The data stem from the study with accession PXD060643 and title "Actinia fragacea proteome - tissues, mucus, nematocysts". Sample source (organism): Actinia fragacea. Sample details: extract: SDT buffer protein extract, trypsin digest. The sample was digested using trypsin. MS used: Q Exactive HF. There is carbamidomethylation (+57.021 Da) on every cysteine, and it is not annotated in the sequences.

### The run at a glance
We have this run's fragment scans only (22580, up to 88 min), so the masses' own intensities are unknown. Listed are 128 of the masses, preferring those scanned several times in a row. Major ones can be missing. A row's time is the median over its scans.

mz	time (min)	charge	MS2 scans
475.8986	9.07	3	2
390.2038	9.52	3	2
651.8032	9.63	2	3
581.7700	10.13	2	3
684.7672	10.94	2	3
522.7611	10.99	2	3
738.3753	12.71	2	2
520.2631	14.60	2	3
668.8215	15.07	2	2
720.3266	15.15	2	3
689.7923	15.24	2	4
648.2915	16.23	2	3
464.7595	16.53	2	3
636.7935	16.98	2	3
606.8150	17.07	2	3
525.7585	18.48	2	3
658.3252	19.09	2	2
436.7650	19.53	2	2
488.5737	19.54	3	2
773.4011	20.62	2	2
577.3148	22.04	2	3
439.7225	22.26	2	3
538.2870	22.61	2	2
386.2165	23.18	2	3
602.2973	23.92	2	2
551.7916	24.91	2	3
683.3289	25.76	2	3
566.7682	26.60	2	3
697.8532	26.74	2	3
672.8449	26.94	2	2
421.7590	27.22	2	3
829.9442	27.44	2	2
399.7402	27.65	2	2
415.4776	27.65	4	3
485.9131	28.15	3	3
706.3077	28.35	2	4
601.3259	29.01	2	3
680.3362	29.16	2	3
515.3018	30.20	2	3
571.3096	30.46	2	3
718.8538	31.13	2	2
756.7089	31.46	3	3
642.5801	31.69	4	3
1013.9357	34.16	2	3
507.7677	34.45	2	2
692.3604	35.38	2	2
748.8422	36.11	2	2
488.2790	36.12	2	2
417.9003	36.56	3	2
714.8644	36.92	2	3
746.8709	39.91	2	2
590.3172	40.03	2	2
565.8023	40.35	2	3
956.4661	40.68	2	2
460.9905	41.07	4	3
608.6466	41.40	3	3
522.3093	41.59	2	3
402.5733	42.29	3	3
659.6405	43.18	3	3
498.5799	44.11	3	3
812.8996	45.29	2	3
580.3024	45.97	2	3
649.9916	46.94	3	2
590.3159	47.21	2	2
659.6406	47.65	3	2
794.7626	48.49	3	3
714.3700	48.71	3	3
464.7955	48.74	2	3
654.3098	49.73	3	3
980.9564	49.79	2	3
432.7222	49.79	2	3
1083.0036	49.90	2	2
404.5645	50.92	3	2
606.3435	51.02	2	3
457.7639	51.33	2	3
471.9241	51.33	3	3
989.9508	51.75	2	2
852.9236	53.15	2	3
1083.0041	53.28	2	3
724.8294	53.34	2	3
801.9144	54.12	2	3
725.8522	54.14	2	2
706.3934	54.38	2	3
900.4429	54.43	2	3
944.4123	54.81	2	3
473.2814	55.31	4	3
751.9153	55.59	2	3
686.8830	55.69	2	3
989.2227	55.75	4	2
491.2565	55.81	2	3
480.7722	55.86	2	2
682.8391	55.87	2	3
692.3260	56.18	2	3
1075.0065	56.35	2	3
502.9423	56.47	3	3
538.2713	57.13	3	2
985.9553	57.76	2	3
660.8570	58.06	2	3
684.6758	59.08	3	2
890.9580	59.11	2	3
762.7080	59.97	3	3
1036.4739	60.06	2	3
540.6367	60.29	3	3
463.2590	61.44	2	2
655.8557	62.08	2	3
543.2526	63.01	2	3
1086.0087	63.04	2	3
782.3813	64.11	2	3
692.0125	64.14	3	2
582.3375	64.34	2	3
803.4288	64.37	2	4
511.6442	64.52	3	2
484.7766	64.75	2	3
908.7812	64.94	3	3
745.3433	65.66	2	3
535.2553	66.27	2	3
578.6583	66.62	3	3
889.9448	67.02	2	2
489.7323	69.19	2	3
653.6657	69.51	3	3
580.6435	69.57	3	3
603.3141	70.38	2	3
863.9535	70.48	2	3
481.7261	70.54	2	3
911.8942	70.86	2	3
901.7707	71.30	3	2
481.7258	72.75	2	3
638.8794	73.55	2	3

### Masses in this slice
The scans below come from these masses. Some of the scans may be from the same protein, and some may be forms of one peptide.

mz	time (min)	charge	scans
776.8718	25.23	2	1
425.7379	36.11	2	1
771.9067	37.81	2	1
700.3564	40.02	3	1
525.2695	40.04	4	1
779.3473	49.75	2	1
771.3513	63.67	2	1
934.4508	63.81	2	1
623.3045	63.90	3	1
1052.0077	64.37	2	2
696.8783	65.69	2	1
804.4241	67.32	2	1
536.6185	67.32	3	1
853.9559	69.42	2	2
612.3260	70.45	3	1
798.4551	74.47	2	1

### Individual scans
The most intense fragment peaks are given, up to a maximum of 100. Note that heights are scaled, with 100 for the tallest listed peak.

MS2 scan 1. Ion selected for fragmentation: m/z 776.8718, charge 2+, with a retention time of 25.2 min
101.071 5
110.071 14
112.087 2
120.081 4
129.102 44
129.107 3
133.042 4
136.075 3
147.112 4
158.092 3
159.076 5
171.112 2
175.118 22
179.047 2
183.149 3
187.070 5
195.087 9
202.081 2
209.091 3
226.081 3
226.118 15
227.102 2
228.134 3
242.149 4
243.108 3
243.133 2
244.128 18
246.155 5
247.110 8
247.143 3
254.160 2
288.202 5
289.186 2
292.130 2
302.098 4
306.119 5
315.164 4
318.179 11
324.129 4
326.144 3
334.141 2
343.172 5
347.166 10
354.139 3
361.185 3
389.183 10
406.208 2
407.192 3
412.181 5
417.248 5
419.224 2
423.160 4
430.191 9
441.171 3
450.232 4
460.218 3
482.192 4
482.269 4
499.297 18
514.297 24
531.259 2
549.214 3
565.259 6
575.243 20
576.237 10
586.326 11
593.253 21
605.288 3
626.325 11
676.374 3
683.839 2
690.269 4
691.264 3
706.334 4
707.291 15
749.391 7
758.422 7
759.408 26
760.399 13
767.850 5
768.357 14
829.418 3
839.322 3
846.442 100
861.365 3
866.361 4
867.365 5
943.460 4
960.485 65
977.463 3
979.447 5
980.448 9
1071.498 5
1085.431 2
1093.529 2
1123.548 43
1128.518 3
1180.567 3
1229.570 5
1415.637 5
Shortlist: {"DADKYNPYSPQVR": "99%"}
From: beta-N-acetylhexosaminidase (LOC116300351, A0A6P8IF06, Actinia tenebrosa)
Peak assignments:
175.118,y1 +R
499.297,y4 +PQV
586.326,y5 +S
749.391,y6 +Y
846.442,y7 +P
960.485,y8 +N
1123.548,y9 +Y
626.325,y10++ +K
683.839,y11++ +D
187.070,b2 +DA
302.098,b3 +D
430.191,b4 +K
593.253,b5 +Y
707.291,b6 +N
158.092,y1-NH3
482.269,y4-NH3
829.418,y7-NH3
943.460,y8-NH3
412.181,b4-H2O
575.243,b5-H2O
690.269,b6-NH3
159.076,a2
565.259,a5
768.357,p-NH3++
226.118,internal-PQ
228.134,internal-QV
244.128,internal-DK
315.164,internal-ADK
406.208,internal-KYN
407.192,internal-DKY
101.071,imm Q
112.087,imm R-NH3
136.075,imm Y

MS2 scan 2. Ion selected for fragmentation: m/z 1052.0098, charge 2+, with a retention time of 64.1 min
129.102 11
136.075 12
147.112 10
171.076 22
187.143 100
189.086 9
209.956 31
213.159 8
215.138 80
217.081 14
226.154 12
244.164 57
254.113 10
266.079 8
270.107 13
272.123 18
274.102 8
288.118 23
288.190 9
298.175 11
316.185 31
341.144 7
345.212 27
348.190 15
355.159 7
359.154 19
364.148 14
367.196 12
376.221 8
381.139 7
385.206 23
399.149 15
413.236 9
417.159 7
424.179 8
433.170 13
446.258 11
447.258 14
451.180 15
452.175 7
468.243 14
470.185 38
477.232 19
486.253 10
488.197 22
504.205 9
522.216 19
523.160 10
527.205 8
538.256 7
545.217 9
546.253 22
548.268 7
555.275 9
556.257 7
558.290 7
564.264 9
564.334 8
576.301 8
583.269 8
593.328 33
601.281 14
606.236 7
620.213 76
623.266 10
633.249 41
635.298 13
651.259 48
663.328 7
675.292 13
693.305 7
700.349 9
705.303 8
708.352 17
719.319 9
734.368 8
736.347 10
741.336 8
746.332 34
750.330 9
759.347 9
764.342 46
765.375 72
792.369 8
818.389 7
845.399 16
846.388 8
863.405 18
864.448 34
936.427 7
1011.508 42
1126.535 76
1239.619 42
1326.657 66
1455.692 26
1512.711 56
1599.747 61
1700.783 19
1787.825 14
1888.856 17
Shortlist: {"TITSTSGESLDFVGDFTTPK": "99%"}
From: beta-N-acetylhexosaminidase (LOC116300351, A0A6P8IF06, Actinia tenebrosa)
Peak assignments:
147.112,y1 +K
244.164,y2 +P
345.212,y3 +T
446.258,y4 +T
593.328,y5 +F
708.352,y6 +D
765.375,y7 +G
864.448,y8 +V
1011.508,y9 +F
1126.535,y10 +D
1239.619,y11 +L
1326.657,y12 +S
1455.692,y13 +E
1512.711,y14 +G
1599.747,y15 +S
1700.783,y16 +T
1787.825,y17 +S
215.138,b2 +TI
316.185,b3 +T
129.102,y1-H2O
226.154,y2-H2O
576.301,y5-NH3
936.427,y18-NH3++
298.175,b3-H2O
385.206,b4-H2O
486.253,b5-H2O
759.347,b8-H2O
846.388,b9-H2O
187.143,a2
288.190,a3
171.076,internal-TS-H2O
189.086,internal-TS
217.081,internal-ES
272.123,internal-VGD
274.102,internal-SGE
364.148,internal-DFT

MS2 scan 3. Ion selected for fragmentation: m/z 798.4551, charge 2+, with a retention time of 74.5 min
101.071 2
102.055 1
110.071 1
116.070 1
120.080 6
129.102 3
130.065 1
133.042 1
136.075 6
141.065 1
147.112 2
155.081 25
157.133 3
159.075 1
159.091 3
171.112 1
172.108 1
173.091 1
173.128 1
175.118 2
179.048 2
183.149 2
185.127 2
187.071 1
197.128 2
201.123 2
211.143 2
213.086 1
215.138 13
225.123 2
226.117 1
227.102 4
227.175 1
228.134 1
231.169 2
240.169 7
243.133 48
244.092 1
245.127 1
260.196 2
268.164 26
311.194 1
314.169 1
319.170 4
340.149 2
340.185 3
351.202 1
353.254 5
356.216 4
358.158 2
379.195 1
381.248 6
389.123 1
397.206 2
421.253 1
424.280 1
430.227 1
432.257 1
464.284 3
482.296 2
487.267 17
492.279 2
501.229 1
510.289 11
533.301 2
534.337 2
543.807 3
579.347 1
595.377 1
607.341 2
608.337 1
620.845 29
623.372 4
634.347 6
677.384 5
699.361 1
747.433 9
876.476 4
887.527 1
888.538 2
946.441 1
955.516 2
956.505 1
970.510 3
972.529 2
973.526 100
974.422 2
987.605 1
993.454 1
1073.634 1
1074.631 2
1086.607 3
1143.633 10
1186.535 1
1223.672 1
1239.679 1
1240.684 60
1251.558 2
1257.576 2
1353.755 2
Shortlist: {"LEIPGLPELTTIGSR": "99%"}
From: beta-N-acetylhexosaminidase (LOC116300351, A0A6P8IF06, Actinia tenebrosa)
Peak assignments:
175.118,y1 +R
319.170,y3 +GS
432.257,y4 +I
533.301,y5 +T
634.347,y6 +T
747.433,y7 +L
876.476,y8 +E
973.526,y9 +P
487.267,y9++
1086.607,y10 +L
543.807,y10++
1143.633,y11 +G
1240.684,y12 +P
620.845,y12++
1353.755,y13 +I
677.384,y13++
243.133,b2 +LE
356.216,b3 +I
510.289,b5 +PG
623.372,b6 +L
430.227,y8-NH3++
955.516,y9-H2O
956.505,y9-NH3
225.123,b2-H2O
492.279,b5-H2O
215.138,a2
482.296,a5
595.377,a6
155.081,internal-PG
171.112,internal-GL
183.149,internal-IP-CO
211.143,internal-IP
227.102,internal-PE
268.164,internal-IPG
340.185,internal-EIP
381.248,internal-IPGL
397.206,internal-EIPG
607.341,internal-PGLPEL
102.055,imm E

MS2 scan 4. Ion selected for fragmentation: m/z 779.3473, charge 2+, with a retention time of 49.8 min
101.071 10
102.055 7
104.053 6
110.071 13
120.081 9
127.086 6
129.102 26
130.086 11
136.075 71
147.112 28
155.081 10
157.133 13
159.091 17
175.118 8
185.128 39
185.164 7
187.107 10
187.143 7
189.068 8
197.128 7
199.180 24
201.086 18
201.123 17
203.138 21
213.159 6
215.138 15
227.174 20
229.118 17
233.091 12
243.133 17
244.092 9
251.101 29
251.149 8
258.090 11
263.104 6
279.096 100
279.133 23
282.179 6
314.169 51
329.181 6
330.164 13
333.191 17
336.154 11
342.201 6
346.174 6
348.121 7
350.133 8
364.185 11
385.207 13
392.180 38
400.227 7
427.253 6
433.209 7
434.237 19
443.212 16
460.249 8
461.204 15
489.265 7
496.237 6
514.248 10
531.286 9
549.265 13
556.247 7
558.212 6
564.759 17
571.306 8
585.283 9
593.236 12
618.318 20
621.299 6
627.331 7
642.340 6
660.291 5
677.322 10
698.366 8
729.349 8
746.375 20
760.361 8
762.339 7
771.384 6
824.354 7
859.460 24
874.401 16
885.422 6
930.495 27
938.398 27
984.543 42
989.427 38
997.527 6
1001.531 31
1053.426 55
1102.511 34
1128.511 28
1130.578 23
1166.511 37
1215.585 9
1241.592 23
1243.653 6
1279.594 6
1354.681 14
Shortlist: {"YDILDNM(ox)QDTWK": "99%"}
From: beta-N-acetylhexosaminidase (LOC116300351, A0A6P8IF06, Actinia tenebrosa)
Peak assignments:
147.112,y1 +K
333.191,y2 +W
434.237,y3 +T
549.265,y4 +D
677.322,y5 +Q
824.354,y6 +M(ox)
938.398,y7 +N
1053.426,y8 +D
1166.511,y9 +L
1279.594,y10 +I
279.096,b2 +YD
392.180,b3 +I
129.102,y1-H2O
130.086,y1-NH3
660.291,y5-NH3
760.361,y6-CH4SO
874.401,y7-CH4SO
989.427,y8-CH4SO
1102.511,y9-CH4SO
251.101,a2
364.185,a3
342.201,internal-DIL
101.071,imm Q
104.053,imm M
136.075,imm Y
159.091,imm W
Probably mixed in: IAELEAALQSAQNAK/2 at m/z 778.92, with b2 185.128, b3 314.169, b4 427.253, y4 460.249, y5 531.286, y6 618.318, b6 627.331, b7 698.366, y7 746.375, y8 859.460, y9 930.495, y10 1001.531, y11 1130.578, y12 1243.653

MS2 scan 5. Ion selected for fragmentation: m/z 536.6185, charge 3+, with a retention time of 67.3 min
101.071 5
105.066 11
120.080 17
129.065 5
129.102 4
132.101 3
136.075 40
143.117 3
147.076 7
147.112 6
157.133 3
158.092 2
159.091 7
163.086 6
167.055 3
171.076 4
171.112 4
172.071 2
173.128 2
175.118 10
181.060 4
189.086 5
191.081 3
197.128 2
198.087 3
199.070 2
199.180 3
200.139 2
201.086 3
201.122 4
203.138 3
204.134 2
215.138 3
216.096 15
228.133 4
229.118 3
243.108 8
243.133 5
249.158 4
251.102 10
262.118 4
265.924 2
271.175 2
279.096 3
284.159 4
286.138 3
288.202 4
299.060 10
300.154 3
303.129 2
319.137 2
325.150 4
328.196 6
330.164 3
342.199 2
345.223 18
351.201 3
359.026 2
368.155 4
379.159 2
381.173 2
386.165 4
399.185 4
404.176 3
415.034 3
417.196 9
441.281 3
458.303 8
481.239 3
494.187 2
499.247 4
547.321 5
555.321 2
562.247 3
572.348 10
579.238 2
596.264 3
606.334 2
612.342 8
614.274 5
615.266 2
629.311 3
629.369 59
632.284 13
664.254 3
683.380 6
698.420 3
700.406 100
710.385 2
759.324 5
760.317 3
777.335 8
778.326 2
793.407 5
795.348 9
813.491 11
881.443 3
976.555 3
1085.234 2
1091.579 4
Shortlist: {"SQSTLDYIAGNLGLR": "99%"}
From: beta-N-acetylhexosaminidase (LOC116300351, A0A6P8IF06, Actinia tenebrosa)
Peak assignments:
175.118,y1 +R
288.202,y2 +L
345.223,y3 +G
458.303,y4 +L
572.348,y5 +N
629.369,y6 +G
700.406,y7 +A
813.491,y8 +I
976.555,y9 +Y
1091.579,y10 +D
216.096,b2 +SQ
303.129,b3 +S
404.176,b4 +T
632.284,b6 +LD
795.348,b7 +Y
158.092,y1-NH3
271.175,y2-NH3
328.196,y3-NH3
441.281,y4-NH3
555.321,y5-NH3
612.342,y6-NH3
683.380,y7-NH3
198.087,b2-H2O
199.070,b2-NH3
386.165,b4-H2O
499.247,b5-H2O
614.274,b6-H2O
777.335,b7-H2O
778.326,b7-NH3
129.065,internal-AG
143.117,internal-LG-CO
171.076,internal-ST-H2O
171.112,internal-LG
172.071,internal-GN
189.086,internal-ST
197.128,internal-TL-H2O
200.139,internal-NL-CO
201.122,internal-LD-CO
215.138,internal-TL
228.133,internal-NL
229.118,internal-LD
243.108,internal-AGN
251.102,internal-DY-CO
279.096,internal-DY
330.164,internal-TLD
417.196,internal-STLD
101.071,imm Q
136.075,imm Y

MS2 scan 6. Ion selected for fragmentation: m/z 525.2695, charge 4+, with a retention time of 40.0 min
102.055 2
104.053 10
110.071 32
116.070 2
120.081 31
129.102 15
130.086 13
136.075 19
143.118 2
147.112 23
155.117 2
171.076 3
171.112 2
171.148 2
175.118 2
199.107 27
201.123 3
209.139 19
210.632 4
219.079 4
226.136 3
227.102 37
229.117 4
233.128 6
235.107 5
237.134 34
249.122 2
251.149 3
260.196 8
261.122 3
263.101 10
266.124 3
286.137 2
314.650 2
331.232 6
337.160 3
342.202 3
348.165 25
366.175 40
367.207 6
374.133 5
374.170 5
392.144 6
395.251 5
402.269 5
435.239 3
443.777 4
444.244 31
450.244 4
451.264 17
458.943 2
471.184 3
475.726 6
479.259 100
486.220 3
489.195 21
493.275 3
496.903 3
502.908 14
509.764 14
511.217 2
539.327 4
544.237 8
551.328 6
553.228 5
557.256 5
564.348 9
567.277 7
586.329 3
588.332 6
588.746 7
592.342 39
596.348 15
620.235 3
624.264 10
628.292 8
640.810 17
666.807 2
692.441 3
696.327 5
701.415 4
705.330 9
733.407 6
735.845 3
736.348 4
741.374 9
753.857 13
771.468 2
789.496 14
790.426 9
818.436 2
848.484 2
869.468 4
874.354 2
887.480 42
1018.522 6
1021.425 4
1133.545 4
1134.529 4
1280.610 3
Shortlist: {"HVEIIPEFDMPGHGHAAIK": "99%"}
From: beta-N-acetylhexosaminidase (LOC116300351, A0A6P8IF06, Actinia tenebrosa)
Peak assignments:
147.112,y1 +K
260.196,y2 +I
331.232,y3 +A
402.269,y4 +A
539.327,y5 +H
596.348,y6 +G
733.407,y7 +H
367.207,y7++
790.426,y8 +G
887.480,y9 +P
444.244,y9++
1018.522,y10 +M
509.764,y10++
1133.545,y11 +D
567.277,y11++
1280.610,y12 +F
640.810,y12++
705.330,y13++ +E
753.857,y14++ +P
502.908,y14+++
237.134,b2 +HV
366.175,b3 +E
479.259,b4 +I
592.342,b5 +I
818.436,b7 +PE
129.102,y1-H2O
130.086,y1-NH3
696.327,y13-H2O++
348.165,b3-H2O
209.139,a2
451.264,a4
564.348,a5
199.107,internal-PE-CO
201.123,internal-VE-CO
227.102,internal-PE
229.117,internal-VE
235.107,internal-FD-CO
263.101,internal-FD
266.124,internal-GHA
337.160,internal-GHAA
342.202,internal-VEI
374.133,internal-EFD-H2O
374.170,internal-PEF
392.144,internal-EFD
486.220,internal-PGHGH
489.195,internal-PEFD
557.256,internal-PGHGHA
620.235,internal-PEFDM
102.055,imm E
104.053,imm M
110.071,imm H
120.081,imm F

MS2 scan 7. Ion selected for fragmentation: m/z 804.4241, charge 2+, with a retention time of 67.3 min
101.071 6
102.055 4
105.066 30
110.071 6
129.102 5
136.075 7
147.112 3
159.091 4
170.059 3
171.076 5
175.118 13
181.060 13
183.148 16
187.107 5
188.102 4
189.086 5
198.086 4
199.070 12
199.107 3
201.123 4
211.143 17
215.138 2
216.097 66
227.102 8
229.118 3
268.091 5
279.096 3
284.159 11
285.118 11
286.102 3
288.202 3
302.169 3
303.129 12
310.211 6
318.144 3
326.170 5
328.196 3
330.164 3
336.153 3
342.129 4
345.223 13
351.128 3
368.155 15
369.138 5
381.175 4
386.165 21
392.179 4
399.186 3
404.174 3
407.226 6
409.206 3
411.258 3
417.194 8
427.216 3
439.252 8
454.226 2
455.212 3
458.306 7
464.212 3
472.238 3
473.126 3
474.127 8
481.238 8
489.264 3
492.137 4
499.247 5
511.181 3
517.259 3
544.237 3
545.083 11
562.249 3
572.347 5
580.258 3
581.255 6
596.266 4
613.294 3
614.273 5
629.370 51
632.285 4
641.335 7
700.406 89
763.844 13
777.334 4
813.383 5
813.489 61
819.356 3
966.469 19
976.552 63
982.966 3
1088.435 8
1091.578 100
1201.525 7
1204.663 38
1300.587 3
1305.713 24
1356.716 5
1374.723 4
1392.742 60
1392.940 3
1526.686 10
The same neutral mass as scan 5, in a different charge state and at about the same time. Shared peaks include scan 5's y3, y4, y5, y6, y7, y8, y9 and y10.
Shortlist: {"SQSTLDYIAGNLGLR": "99%"}
From: beta-N-acetylhexosaminidase (LOC116300351, A0A6P8IF06, Actinia tenebrosa)
Peak assignments:
175.118,y1 +R
288.202,y2 +L
345.223,y3 +G
458.306,y4 +L
572.347,y5 +N
629.370,y6 +G
700.406,y7 +A
813.489,y8 +I
976.552,y9 +Y
1091.578,y10 +D
1204.663,y11 +L
1305.713,y12 +T
1392.742,y13 +S
216.097,b2 +SQ
303.129,b3 +S
404.174,b4 +T
517.259,b5 +L
632.285,b6 +D
328.196,y3-NH3
1374.723,y13-H2O
198.086,b2-H2O
199.070,b2-NH3
285.118,b3-H2O
286.102,b3-NH3
386.165,b4-H2O
499.247,b5-H2O
614.273,b6-H2O
777.334,b7-H2O
188.102,a2
489.264,a5
171.076,internal-ST-H2O
189.086,internal-ST
201.123,internal-LD-CO
215.138,internal-TL
229.118,internal-LD
279.096,internal-DY
284.159,internal-STL-H2O
302.169,internal-STL
330.164,internal-TLD
392.179,internal-LDY
417.194,internal-STLD
101.071,imm Q
136.075,imm Y

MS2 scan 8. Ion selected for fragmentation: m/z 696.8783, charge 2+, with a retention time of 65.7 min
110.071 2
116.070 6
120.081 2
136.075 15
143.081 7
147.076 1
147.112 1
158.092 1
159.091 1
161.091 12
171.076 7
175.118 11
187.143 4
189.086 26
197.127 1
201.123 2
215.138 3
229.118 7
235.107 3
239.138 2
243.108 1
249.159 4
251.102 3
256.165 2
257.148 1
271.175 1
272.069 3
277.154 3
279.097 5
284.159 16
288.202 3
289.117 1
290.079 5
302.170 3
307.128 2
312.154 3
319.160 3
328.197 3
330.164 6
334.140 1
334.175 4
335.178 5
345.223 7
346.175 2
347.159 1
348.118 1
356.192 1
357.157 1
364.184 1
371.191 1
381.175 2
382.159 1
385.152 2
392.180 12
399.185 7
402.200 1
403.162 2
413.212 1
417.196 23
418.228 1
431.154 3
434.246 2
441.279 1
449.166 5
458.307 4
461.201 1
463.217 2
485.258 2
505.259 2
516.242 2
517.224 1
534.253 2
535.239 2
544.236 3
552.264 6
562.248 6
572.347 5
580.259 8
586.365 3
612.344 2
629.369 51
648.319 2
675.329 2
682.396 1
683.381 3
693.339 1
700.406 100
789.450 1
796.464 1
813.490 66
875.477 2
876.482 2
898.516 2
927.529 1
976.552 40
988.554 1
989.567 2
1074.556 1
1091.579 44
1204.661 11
Compared with scan 7, this peptide measures about 215.09 Da lighter. The peaks in common include scan 7's y4, y5, y6, y7, y8, y9, y10 and y11. Shifted by that mass: that scan's b4 to 189.086 (b2 here), b5 to 302.170 (b3 here), b6 to 417.196 (b4 here).
Shortlist: {"STLDYIAGNLGLR": "99%"}
From: beta-N-acetylhexosaminidase (LOC116300351, A0A6P8IF06, Actinia tenebrosa)
Peak assignments:
175.118,y1 +R
288.202,y2 +L
345.223,y3 +G
458.307,y4 +L
572.347,y5 +N
629.369,y6 +G
700.406,y7 +A
813.490,y8 +I
976.552,y9 +Y
1091.579,y10 +D
1204.661,y11 +L
189.086,b2 +ST
302.170,b3 +L
417.196,b4 +D
580.259,b5 +Y
693.339,b6 +I
158.092,y1-NH3
271.175,y2-NH3
328.197,y3-NH3
441.279,y4-NH3
612.344,y6-NH3
683.381,y7-NH3
796.464,y8-NH3
1074.556,y10-NH3
171.076,b2-H2O
284.159,b3-H2O
399.185,b4-H2O
562.248,b5-H2O
675.329,b6-H2O
161.091,a2
552.264,a5
187.143,internal-TL-CO
197.127,internal-TL-H2O
201.123,internal-LD-CO
215.138,internal-TL
229.118,internal-LD
243.108,internal-AGN
249.159,internal-YI-CO
251.102,internal-DY-CO
277.154,internal-YI
279.097,internal-DY
312.154,internal-TLD-H2O
330.164,internal-TLD
356.192,internal-IAGN
392.180,internal-LDY
463.217,internal-DYIA
505.259,internal-LDYI
136.075,imm Y

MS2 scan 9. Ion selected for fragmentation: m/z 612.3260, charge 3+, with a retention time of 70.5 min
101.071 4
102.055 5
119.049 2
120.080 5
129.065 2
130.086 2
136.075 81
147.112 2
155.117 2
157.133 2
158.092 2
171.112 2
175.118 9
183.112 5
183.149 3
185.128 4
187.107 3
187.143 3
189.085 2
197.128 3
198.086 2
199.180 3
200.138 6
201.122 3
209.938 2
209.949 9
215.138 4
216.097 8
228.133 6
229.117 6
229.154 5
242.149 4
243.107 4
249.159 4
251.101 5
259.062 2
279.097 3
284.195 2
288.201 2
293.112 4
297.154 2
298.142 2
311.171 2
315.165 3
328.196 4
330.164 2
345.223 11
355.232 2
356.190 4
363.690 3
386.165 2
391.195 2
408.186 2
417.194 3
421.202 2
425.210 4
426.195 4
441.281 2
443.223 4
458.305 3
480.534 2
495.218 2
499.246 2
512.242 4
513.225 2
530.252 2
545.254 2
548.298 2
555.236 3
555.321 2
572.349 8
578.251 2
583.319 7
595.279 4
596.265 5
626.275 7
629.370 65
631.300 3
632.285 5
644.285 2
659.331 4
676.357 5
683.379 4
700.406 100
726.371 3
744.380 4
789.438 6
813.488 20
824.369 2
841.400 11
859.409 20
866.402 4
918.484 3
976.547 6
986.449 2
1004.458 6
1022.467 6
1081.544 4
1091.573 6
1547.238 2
Relative to scan 5, this peptide measures about 227.12 Da heavier. The peaks in common include scan 5's y3, y4, y5, y6, y7, y8, y9 and y10. Shifted by that mass: that scan's b2 to 443.223 (b4 here), b3 to 530.252 (b5 here), b4 to 631.300 (b6 here), b6 to 859.409 (b8 here), b7 to 1022.467 (b9 here).
Shortlist: {"QVSQSTLDYIAGNLGLR": "99%"}
From: beta-N-acetylhexosaminidase (LOC116300351, A0A6P8IF06, Actinia tenebrosa)
Peak assignments:
175.118,y1 +R
288.201,y2 +L
345.223,y3 +G
458.305,y4 +L
572.349,y5 +N
629.370,y6 +G
700.406,y7 +A
813.488,y8 +I
976.547,y9 +Y
1091.573,y10 +D
228.133,b2 +QV
315.165,b3 +S
443.223,b4 +Q
530.252,b5 +S
631.300,b6 +T
744.380,b7 +L
859.409,b8 +D
1022.467,b9 +Y
158.092,y1-NH3
328.196,y3-NH3
441.281,y4-NH3
555.321,y5-NH3
683.379,y7-NH3
297.154,b3-H2O
298.142,b3-NH3
425.210,b4-H2O
426.195,b4-NH3
512.242,b5-H2O
513.225,b5-NH3
726.371,b7-H2O
841.400,b8-H2O
1004.458,b9-H2O
101.071,a1
200.138,a2
129.065,internal-AG
157.133,internal-IA-CO
171.112,internal-LG
185.128,internal-IA
187.107,internal-VS
187.143,internal-TL-CO
189.085,internal-ST
197.128,internal-TL-H2O
198.086,internal-SQ-H2O
201.122,internal-LD-CO
215.138,internal-TL
216.097,internal-SQ
229.117,internal-LD
242.149,internal-IAG
243.107,internal-AGN
251.101,internal-DY-CO
279.097,internal-DY
284.195,internal-LGL
330.164,internal-TLD
356.190,internal-IAGN
417.194,internal-STLD
136.075,imm Y

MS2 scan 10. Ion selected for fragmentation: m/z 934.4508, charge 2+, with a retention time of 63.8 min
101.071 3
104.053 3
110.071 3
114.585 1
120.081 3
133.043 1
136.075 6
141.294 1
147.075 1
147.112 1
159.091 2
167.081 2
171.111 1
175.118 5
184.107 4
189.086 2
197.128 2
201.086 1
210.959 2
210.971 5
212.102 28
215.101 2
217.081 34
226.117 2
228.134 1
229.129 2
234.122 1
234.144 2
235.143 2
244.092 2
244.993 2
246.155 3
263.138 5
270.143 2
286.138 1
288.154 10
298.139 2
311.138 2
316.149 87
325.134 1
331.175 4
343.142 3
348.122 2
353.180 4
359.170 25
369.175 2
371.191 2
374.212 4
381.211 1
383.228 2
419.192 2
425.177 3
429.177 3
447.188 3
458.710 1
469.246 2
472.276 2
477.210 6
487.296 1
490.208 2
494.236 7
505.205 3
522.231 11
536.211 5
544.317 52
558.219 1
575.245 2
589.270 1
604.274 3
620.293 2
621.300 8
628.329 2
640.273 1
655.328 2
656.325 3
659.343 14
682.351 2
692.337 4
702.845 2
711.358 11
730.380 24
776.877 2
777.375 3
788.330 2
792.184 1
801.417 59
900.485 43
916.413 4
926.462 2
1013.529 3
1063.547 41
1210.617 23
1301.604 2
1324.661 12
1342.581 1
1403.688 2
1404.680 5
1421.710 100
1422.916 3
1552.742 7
Shortlist: {"TDVMPNFYVAADGLQAR": "99%"}
From: beta-N-acetylhexosaminidase (LOC116300351, A0A6P8IF06, Actinia tenebrosa)
Peak assignments:
175.118,y1 +R
246.155,y2 +A
374.212,y3 +Q
487.296,y4 +L
544.317,y5 +G
659.343,y6 +D
730.380,y7 +A
801.417,y8 +A
900.485,y9 +V
1063.547,y10 +Y
1210.617,y11 +F
1324.661,y12 +N
1421.710,y13 +P
711.358,y13++
1552.742,y14 +M
776.877,y14++
217.081,b2 +TD
316.149,b3 +V
447.188,b4 +M
229.129,y2-NH3
1403.688,y13-H2O
1404.680,y13-NH3
702.845,y13-NH3++
298.139,b3-H2O
429.177,b4-H2O
640.273,b6-H2O
788.330,b7-NH3
189.086,a2
288.154,a3
419.192,a4
171.111,internal-VA
184.107,internal-PN-CO
212.102,internal-PN
215.101,internal-DV
235.143,internal-YV-CO
244.092,internal-ADG
263.138,internal-YV
286.138,internal-DGL
311.138,internal-FY
343.142,internal-MPN
359.170,internal-PNF
425.177,internal-NFY
490.208,internal-MPNF
522.231,internal-PNFY
621.300,internal-PNFYV
692.337,internal-PNFYVA
101.071,imm Q
104.053,imm M
120.081,imm F
136.075,imm Y
777.375,y14++ M+1

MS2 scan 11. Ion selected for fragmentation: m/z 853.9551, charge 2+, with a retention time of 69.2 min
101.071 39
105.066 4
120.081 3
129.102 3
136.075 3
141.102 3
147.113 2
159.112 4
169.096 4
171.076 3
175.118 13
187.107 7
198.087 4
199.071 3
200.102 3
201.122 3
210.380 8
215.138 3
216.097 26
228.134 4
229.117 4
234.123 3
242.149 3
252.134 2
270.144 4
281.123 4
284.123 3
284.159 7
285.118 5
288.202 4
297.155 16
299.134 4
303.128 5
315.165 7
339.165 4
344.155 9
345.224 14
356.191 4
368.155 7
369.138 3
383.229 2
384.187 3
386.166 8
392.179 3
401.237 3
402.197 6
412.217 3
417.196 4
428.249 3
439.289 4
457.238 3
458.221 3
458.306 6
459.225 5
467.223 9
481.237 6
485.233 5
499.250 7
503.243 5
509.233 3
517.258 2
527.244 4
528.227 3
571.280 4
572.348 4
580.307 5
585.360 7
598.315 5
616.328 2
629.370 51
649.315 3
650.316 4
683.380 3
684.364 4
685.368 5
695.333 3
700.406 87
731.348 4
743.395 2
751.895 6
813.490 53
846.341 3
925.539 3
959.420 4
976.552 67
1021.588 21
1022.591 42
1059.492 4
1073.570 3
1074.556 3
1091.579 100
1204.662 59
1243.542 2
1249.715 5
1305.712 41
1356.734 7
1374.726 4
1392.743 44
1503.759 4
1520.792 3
Relative to scan 5, this peptide measures about 99.06 Da heavier. Recurring here: that scan's y3, y4, y5, y6, y7, y8, y9 and y10. Moved by the same mass: that scan's b2 to 315.165 (b3 here), b3 to 402.197 (b4 here), b4 to 503.243 (b5 here), b6 to 731.348 (b7 here).
Shortlist: {"VSQSTLDYIAGNLGLR": "99%"}
From: beta-N-acetylhexosaminidase (LOC116300351, A0A6P8IF06, Actinia tenebrosa)
Peak assignments:
175.118,y1 +R
288.202,y2 +L
345.224,y3 +G
458.306,y4 +L
572.348,y5 +N
629.370,y6 +G
700.406,y7 +A
813.490,y8 +I
976.552,y9 +Y
1091.579,y10 +D
1204.662,y11 +L
1305.712,y12 +T
1392.743,y13 +S
1520.792,y14 +Q
187.107,b2 +VS
315.165,b3 +Q
402.197,b4 +S
503.243,b5 +T
616.328,b6 +L
731.348,b7 +D
683.380,y7-NH3
1073.570,y10-H2O
1074.556,y10-NH3
1374.726,y13-H2O
1503.759,y14-NH3
751.895,y14-H2O++
169.096,b2-H2O
297.155,b3-H2O
384.187,b4-H2O
485.233,b5-H2O
598.315,b6-H2O
159.112,a2
198.087,internal-SQ-H2O
201.122,internal-LD-CO
215.138,internal-TL
216.097,internal-SQ
228.134,internal-NL
229.117,internal-LD
242.149,internal-IAG
285.118,internal-SQS-H2O
303.128,internal-SQS
356.191,internal-IAGN
392.179,internal-LDY
417.196,internal-STLD
101.071,imm Q
136.075,imm Y

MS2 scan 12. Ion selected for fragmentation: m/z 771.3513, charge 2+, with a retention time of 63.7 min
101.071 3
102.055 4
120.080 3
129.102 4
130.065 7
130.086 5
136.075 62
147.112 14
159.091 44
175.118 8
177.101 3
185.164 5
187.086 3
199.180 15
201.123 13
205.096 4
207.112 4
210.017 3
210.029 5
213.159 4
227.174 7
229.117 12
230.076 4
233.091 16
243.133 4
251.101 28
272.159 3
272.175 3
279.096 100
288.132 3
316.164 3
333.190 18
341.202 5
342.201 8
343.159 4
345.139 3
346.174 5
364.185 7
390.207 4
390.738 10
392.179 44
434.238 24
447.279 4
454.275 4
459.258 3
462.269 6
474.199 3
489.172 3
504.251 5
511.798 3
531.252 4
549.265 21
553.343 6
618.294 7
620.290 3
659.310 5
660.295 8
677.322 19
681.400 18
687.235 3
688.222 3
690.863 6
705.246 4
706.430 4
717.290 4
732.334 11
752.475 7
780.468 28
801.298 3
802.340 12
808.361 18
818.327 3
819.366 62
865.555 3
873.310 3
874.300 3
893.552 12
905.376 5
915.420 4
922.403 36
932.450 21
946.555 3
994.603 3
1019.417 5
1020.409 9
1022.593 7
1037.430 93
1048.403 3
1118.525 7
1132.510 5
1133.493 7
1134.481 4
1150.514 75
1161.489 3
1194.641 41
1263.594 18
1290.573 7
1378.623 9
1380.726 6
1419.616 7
Against scan 4, the neutral mass is about 15.99 Da lighter. The peaks in common include scan 4's b2, b3, y1, y2, y3, y4 and y5. Shifted by that mass: that scan's y6 to 808.361, y7 to 922.403, y8 to 1037.430, y9 to 1150.514, y10 to 1263.594.
Shortlist: {"YDILDNMQDTWK": "99%"}
From: beta-N-acetylhexosaminidase (LOC116300351, A0A6P8IF06, Actinia tenebrosa)
Peak assignments:
147.112,y1 +K
333.190,y2 +W
434.238,y3 +T
549.265,y4 +D
677.322,y5 +Q
808.361,y6 +M
922.403,y7 +N
1037.430,y8 +D
1150.514,y9 +L
1263.594,y10 +I
1378.623,y11 +D
279.096,b2 +YD
392.179,b3 +I
620.290,b5 +LD
129.102,y1-H2O
130.086,y1-NH3
316.164,y2-NH3
531.252,y4-H2O
659.310,y5-H2O
660.295,y5-NH3
905.376,y7-NH3
1019.417,y8-H2O
1020.409,y8-NH3
1132.510,y9-H2O
1133.493,y9-NH3
251.101,a2
364.185,a3
199.180,internal-IL-CO
201.123,internal-DI-CO
227.174,internal-IL
229.117,internal-DI
230.076,internal-DN
288.132,internal-TW
342.201,internal-DIL
343.159,internal-LDN
345.139,internal-QDT
474.199,internal-LDNM
489.172,internal-DNMQ
101.071,imm Q
136.075,imm Y
159.091,imm W

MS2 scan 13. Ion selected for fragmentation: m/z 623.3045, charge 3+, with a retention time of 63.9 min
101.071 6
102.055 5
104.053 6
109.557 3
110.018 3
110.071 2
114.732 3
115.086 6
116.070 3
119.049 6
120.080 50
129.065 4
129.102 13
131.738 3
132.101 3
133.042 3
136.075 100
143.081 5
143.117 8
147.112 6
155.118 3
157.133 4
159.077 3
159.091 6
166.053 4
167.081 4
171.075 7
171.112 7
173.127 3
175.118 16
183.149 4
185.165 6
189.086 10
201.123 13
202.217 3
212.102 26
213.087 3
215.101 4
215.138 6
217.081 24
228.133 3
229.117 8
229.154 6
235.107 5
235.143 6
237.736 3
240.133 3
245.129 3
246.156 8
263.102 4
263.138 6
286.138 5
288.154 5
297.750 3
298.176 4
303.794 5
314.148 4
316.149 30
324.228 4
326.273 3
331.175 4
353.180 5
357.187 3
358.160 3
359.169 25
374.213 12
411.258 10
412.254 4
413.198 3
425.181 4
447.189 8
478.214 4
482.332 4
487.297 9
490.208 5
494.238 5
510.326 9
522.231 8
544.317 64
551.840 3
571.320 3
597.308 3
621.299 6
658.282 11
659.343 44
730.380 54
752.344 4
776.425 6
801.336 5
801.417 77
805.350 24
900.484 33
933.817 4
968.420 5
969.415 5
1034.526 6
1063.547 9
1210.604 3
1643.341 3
The same neutral mass as scan 10, at another charge and at about the same time. Shared peaks include that scan's y4, y5, y6, y7, y8, y9, y10 and y11.
Shortlist: {"TDVMPNFYVAADGLQAR": "99%"}
From: beta-N-acetylhexosaminidase (LOC116300351, A0A6P8IF06, Actinia tenebrosa)
Peak assignments:
175.118,y1 +R
246.156,y2 +A
374.213,y3 +Q
487.297,y4 +L
544.317,y5 +G
659.343,y6 +D
730.380,y7 +A
801.417,y8 +A
900.484,y9 +V
1063.547,y10 +Y
1210.604,y11 +F
217.081,b2 +TD
316.149,b3 +V
447.189,b4 +M
658.282,b6 +PN
805.350,b7 +F
968.420,b8 +Y
357.187,y3-NH3
189.086,a2
288.154,a3
115.086,internal-AA-CO
143.081,internal-AA
143.117,internal-VA-CO
171.112,internal-VA
212.102,internal-PN
215.101,internal-DV
235.143,internal-YV-CO
263.138,internal-YV
286.138,internal-DGL
359.169,internal-PNF
425.181,internal-NFY
490.208,internal-MPNF
522.231,internal-PNFY
621.299,internal-PNFYV
101.071,imm Q
104.053,imm M
120.080,imm F
136.075,imm Y
969.415,b8 M+1

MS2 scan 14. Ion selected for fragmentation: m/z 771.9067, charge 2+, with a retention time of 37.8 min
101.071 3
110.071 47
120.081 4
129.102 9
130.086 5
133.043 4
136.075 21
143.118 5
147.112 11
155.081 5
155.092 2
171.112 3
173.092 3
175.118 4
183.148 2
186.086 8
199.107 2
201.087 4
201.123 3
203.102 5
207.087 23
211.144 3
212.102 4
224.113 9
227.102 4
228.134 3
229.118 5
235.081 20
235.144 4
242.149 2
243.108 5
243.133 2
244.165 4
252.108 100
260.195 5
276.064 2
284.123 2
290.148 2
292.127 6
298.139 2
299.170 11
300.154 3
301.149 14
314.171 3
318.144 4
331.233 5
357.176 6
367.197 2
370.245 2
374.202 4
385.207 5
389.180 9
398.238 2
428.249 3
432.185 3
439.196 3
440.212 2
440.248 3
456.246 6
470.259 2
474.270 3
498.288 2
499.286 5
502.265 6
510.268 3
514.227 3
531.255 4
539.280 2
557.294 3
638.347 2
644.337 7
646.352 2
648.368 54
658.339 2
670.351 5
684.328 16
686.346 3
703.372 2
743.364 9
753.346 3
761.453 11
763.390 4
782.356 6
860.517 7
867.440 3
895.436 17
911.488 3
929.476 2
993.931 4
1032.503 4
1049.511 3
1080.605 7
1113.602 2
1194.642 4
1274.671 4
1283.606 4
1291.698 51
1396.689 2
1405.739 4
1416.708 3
Shortlist: {"HNPNGYVLPGYALK": "99%"}
From: beta-N-acetylhexosaminidase (LOC116300351, A0A6P8IF06, Actinia tenebrosa)
Peak assignments:
147.112,y1 +K
260.195,y2 +L
331.233,y3 +A
648.368,y6 +PGY
761.453,y7 +L
860.517,y8 +V
1080.605,y10 +GY
1194.642,y11 +N
1291.698,y12 +P
646.352,y12++
1405.739,y13 +N
703.372,y13++
252.108,b2 +HN
782.356,b7
895.436,b8 +L
1049.511,b10 +PG
1283.606,b12 +YA
1396.689,b13 +L
129.102,y1-H2O
130.086,y1-NH3
1274.671,y12-NH3
235.081,b2-NH3
224.113,a2
867.440,a8
763.390,p-NH3++
155.081,internal-PG
183.148,internal-LP-CO
211.144,internal-LP
212.102,internal-NP
292.127,internal-GYA
318.144,internal-PGY
389.180,internal-PGYA
432.185,internal-PNGY
502.265,internal-PGYAL
531.255,internal-PNGYV
644.337,internal-PNGYVL
110.071,imm H
136.075,imm Y

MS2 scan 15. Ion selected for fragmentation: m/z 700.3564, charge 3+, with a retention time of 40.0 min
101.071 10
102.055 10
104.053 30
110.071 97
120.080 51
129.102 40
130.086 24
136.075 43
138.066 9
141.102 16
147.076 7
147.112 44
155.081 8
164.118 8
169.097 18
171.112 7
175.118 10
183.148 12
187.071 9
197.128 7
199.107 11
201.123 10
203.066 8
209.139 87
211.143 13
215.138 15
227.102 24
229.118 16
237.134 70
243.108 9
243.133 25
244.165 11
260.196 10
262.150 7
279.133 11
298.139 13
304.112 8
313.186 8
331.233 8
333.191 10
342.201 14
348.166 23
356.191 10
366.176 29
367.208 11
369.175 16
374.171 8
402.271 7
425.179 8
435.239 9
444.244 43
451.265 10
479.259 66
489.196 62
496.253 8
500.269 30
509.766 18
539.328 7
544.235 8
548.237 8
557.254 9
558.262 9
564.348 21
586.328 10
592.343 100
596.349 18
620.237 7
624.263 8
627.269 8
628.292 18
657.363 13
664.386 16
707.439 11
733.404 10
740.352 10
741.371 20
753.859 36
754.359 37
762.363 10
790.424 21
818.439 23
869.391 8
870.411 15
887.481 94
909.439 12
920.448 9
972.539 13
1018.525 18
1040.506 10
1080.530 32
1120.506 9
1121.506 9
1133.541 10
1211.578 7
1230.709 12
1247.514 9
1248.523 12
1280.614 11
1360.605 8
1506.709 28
Shortlist: {"HVEIIPEFDMPGHGHAAIK isolated at M+1": "99%"}
From: beta-N-acetylhexosaminidase (LOC116300351, A0A6P8IF06, Actinia tenebrosa)
Peak assignments:
147.112,y1 +K
260.196,y2 +I
331.233,y3 +A
402.271,y4 +A
539.328,y5 +H
596.349,y6 +G
733.404,y7 +H
367.208,y7++
790.424,y8 +G
887.481,y9 +P
444.244,y9++
1018.525,y10 +M
509.766,y10++
1133.541,y11 +D
1280.614,y12 +F
1506.709,y14 +PE
753.859,y14++
237.134,b2 +HV
366.176,b3 +E
479.259,b4 +I
592.343,b5 +I
818.439,b7 +PE
1080.530,b9 +FD
1211.578,b10 +M
129.102,y1-H2O
130.086,y1-NH3
348.166,b3-H2O
209.139,a2
451.265,a4
564.348,a5
155.081,internal-PG
183.148,internal-IP-CO
199.107,internal-PE-CO
201.123,internal-VE-CO
211.143,internal-IP
215.138,internal-EI-CO
227.102,internal-PE
229.118,internal-VE
243.133,internal-EI
342.201,internal-VEI
374.171,internal-PEF
489.196,internal-PEFD
557.254,internal-PGHGHA
620.237,internal-PEFDM
102.055,imm E
104.053,imm M
110.071,imm H
120.080,imm F
558.262,internal-PGHGHA M+1
754.359,y14++ M+1

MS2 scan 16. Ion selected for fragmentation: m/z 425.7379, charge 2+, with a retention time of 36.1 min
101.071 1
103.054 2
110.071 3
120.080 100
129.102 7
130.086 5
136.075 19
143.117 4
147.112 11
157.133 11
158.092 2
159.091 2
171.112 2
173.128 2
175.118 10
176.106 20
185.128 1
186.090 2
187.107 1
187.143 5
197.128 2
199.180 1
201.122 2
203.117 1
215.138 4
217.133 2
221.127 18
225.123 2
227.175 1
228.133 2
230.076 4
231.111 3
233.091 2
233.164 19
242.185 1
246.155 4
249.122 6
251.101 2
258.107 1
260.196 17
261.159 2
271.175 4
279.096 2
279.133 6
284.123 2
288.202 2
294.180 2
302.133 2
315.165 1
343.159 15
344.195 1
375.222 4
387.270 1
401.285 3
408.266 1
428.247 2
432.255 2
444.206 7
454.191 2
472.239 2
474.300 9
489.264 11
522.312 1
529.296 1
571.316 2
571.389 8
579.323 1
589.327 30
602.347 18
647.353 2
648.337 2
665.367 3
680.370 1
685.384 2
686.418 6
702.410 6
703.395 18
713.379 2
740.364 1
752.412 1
Shortlist: {"FTINDIK": "95%"}
From: beta-N-acetylhexosaminidase (LOC116300351, A0A6P8IF06, Actinia tenebrosa)
Peak assignments:
147.112,y1 +K
260.196,y2 +I
375.222,y3 +D
489.264,y4 +N
602.347,y5 +I
703.395,y6 +T
249.122,b2 +FT
129.102,y1-H2O
130.086,y1-NH3
242.185,y2-H2O
472.239,y4-NH3
685.384,y6-H2O
231.111,b2-H2O
344.195,b3-H2O
221.127,a2
187.143,internal-TI-CO
197.128,internal-TI-H2O
215.138,internal-TI
228.133,internal-IN
230.076,internal-ND
343.159,internal-IND
444.206,internal-TIND
120.080,imm F

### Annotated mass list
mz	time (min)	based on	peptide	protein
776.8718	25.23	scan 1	DADKYNPYSPQVR	beta-N-acetylhexosaminidase (A0A6P8IF06)
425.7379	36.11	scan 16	FTINDIK	beta-N-acetylhexosaminidase (A0A6P8IF06)
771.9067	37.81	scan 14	HNPNGYVLPGYALK	beta-N-acetylhexosaminidase (A0A6P8IF06)
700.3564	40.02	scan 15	HVEIIPEFDMPGHGHAAIK isolated at M+1	beta-N-acetylhexosaminidase (A0A6P8IF06)
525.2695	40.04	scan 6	HVEIIPEFDMPGHGHAAIK	beta-N-acetylhexosaminidase (A0A6P8IF06)
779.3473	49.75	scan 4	YDILDNM(ox)QDTWK	beta-N-acetylhexosaminidase (A0A6P8IF06)
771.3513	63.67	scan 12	YDILDNMQDTWK	beta-N-acetylhexosaminidase (A0A6P8IF06)
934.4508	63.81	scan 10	TDVMPNFYVAADGLQAR	beta-N-acetylhexosaminidase (A0A6P8IF06)
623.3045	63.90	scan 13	TDVMPNFYVAADGLQAR	beta-N-acetylhexosaminidase (A0A6P8IF06)
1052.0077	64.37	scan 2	TITSTSGESLDFVGDFTTPK	beta-N-acetylhexosaminidase (A0A6P8IF06)
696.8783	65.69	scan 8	STLDYIAGNLGLR	beta-N-acetylhexosaminidase (A0A6P8IF06)
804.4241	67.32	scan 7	SQSTLDYIAGNLGLR	beta-N-acetylhexosaminidase (A0A6P8IF06)
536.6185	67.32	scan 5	SQSTLDYIAGNLGLR	beta-N-acetylhexosaminidase (A0A6P8IF06)
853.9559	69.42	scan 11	VSQSTLDYIAGNLGLR	beta-N-acetylhexosaminidase (A0A6P8IF06)
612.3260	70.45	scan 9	QVSQSTLDYIAGNLGLR	beta-N-acetylhexosaminidase (A0A6P8IF06)
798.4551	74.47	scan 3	LEIPGLPELTTIGSR	beta-N-acetylhexosaminidase (A0A6P8IF06)

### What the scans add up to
- Scans 1, 2, 3, 4, 5, 6, 7, 8, 9, 10, 11, 12, 13, 14, 15 and 16: 12 peptides of beta-N-acetylhexosaminidase (LOC116300351, A0A6P8IF06, Actinia tenebrosa). These scans cover residues 21-49, 87-100, 140-176, 182-201, 380-394 and 439-457 of its 1791 residues.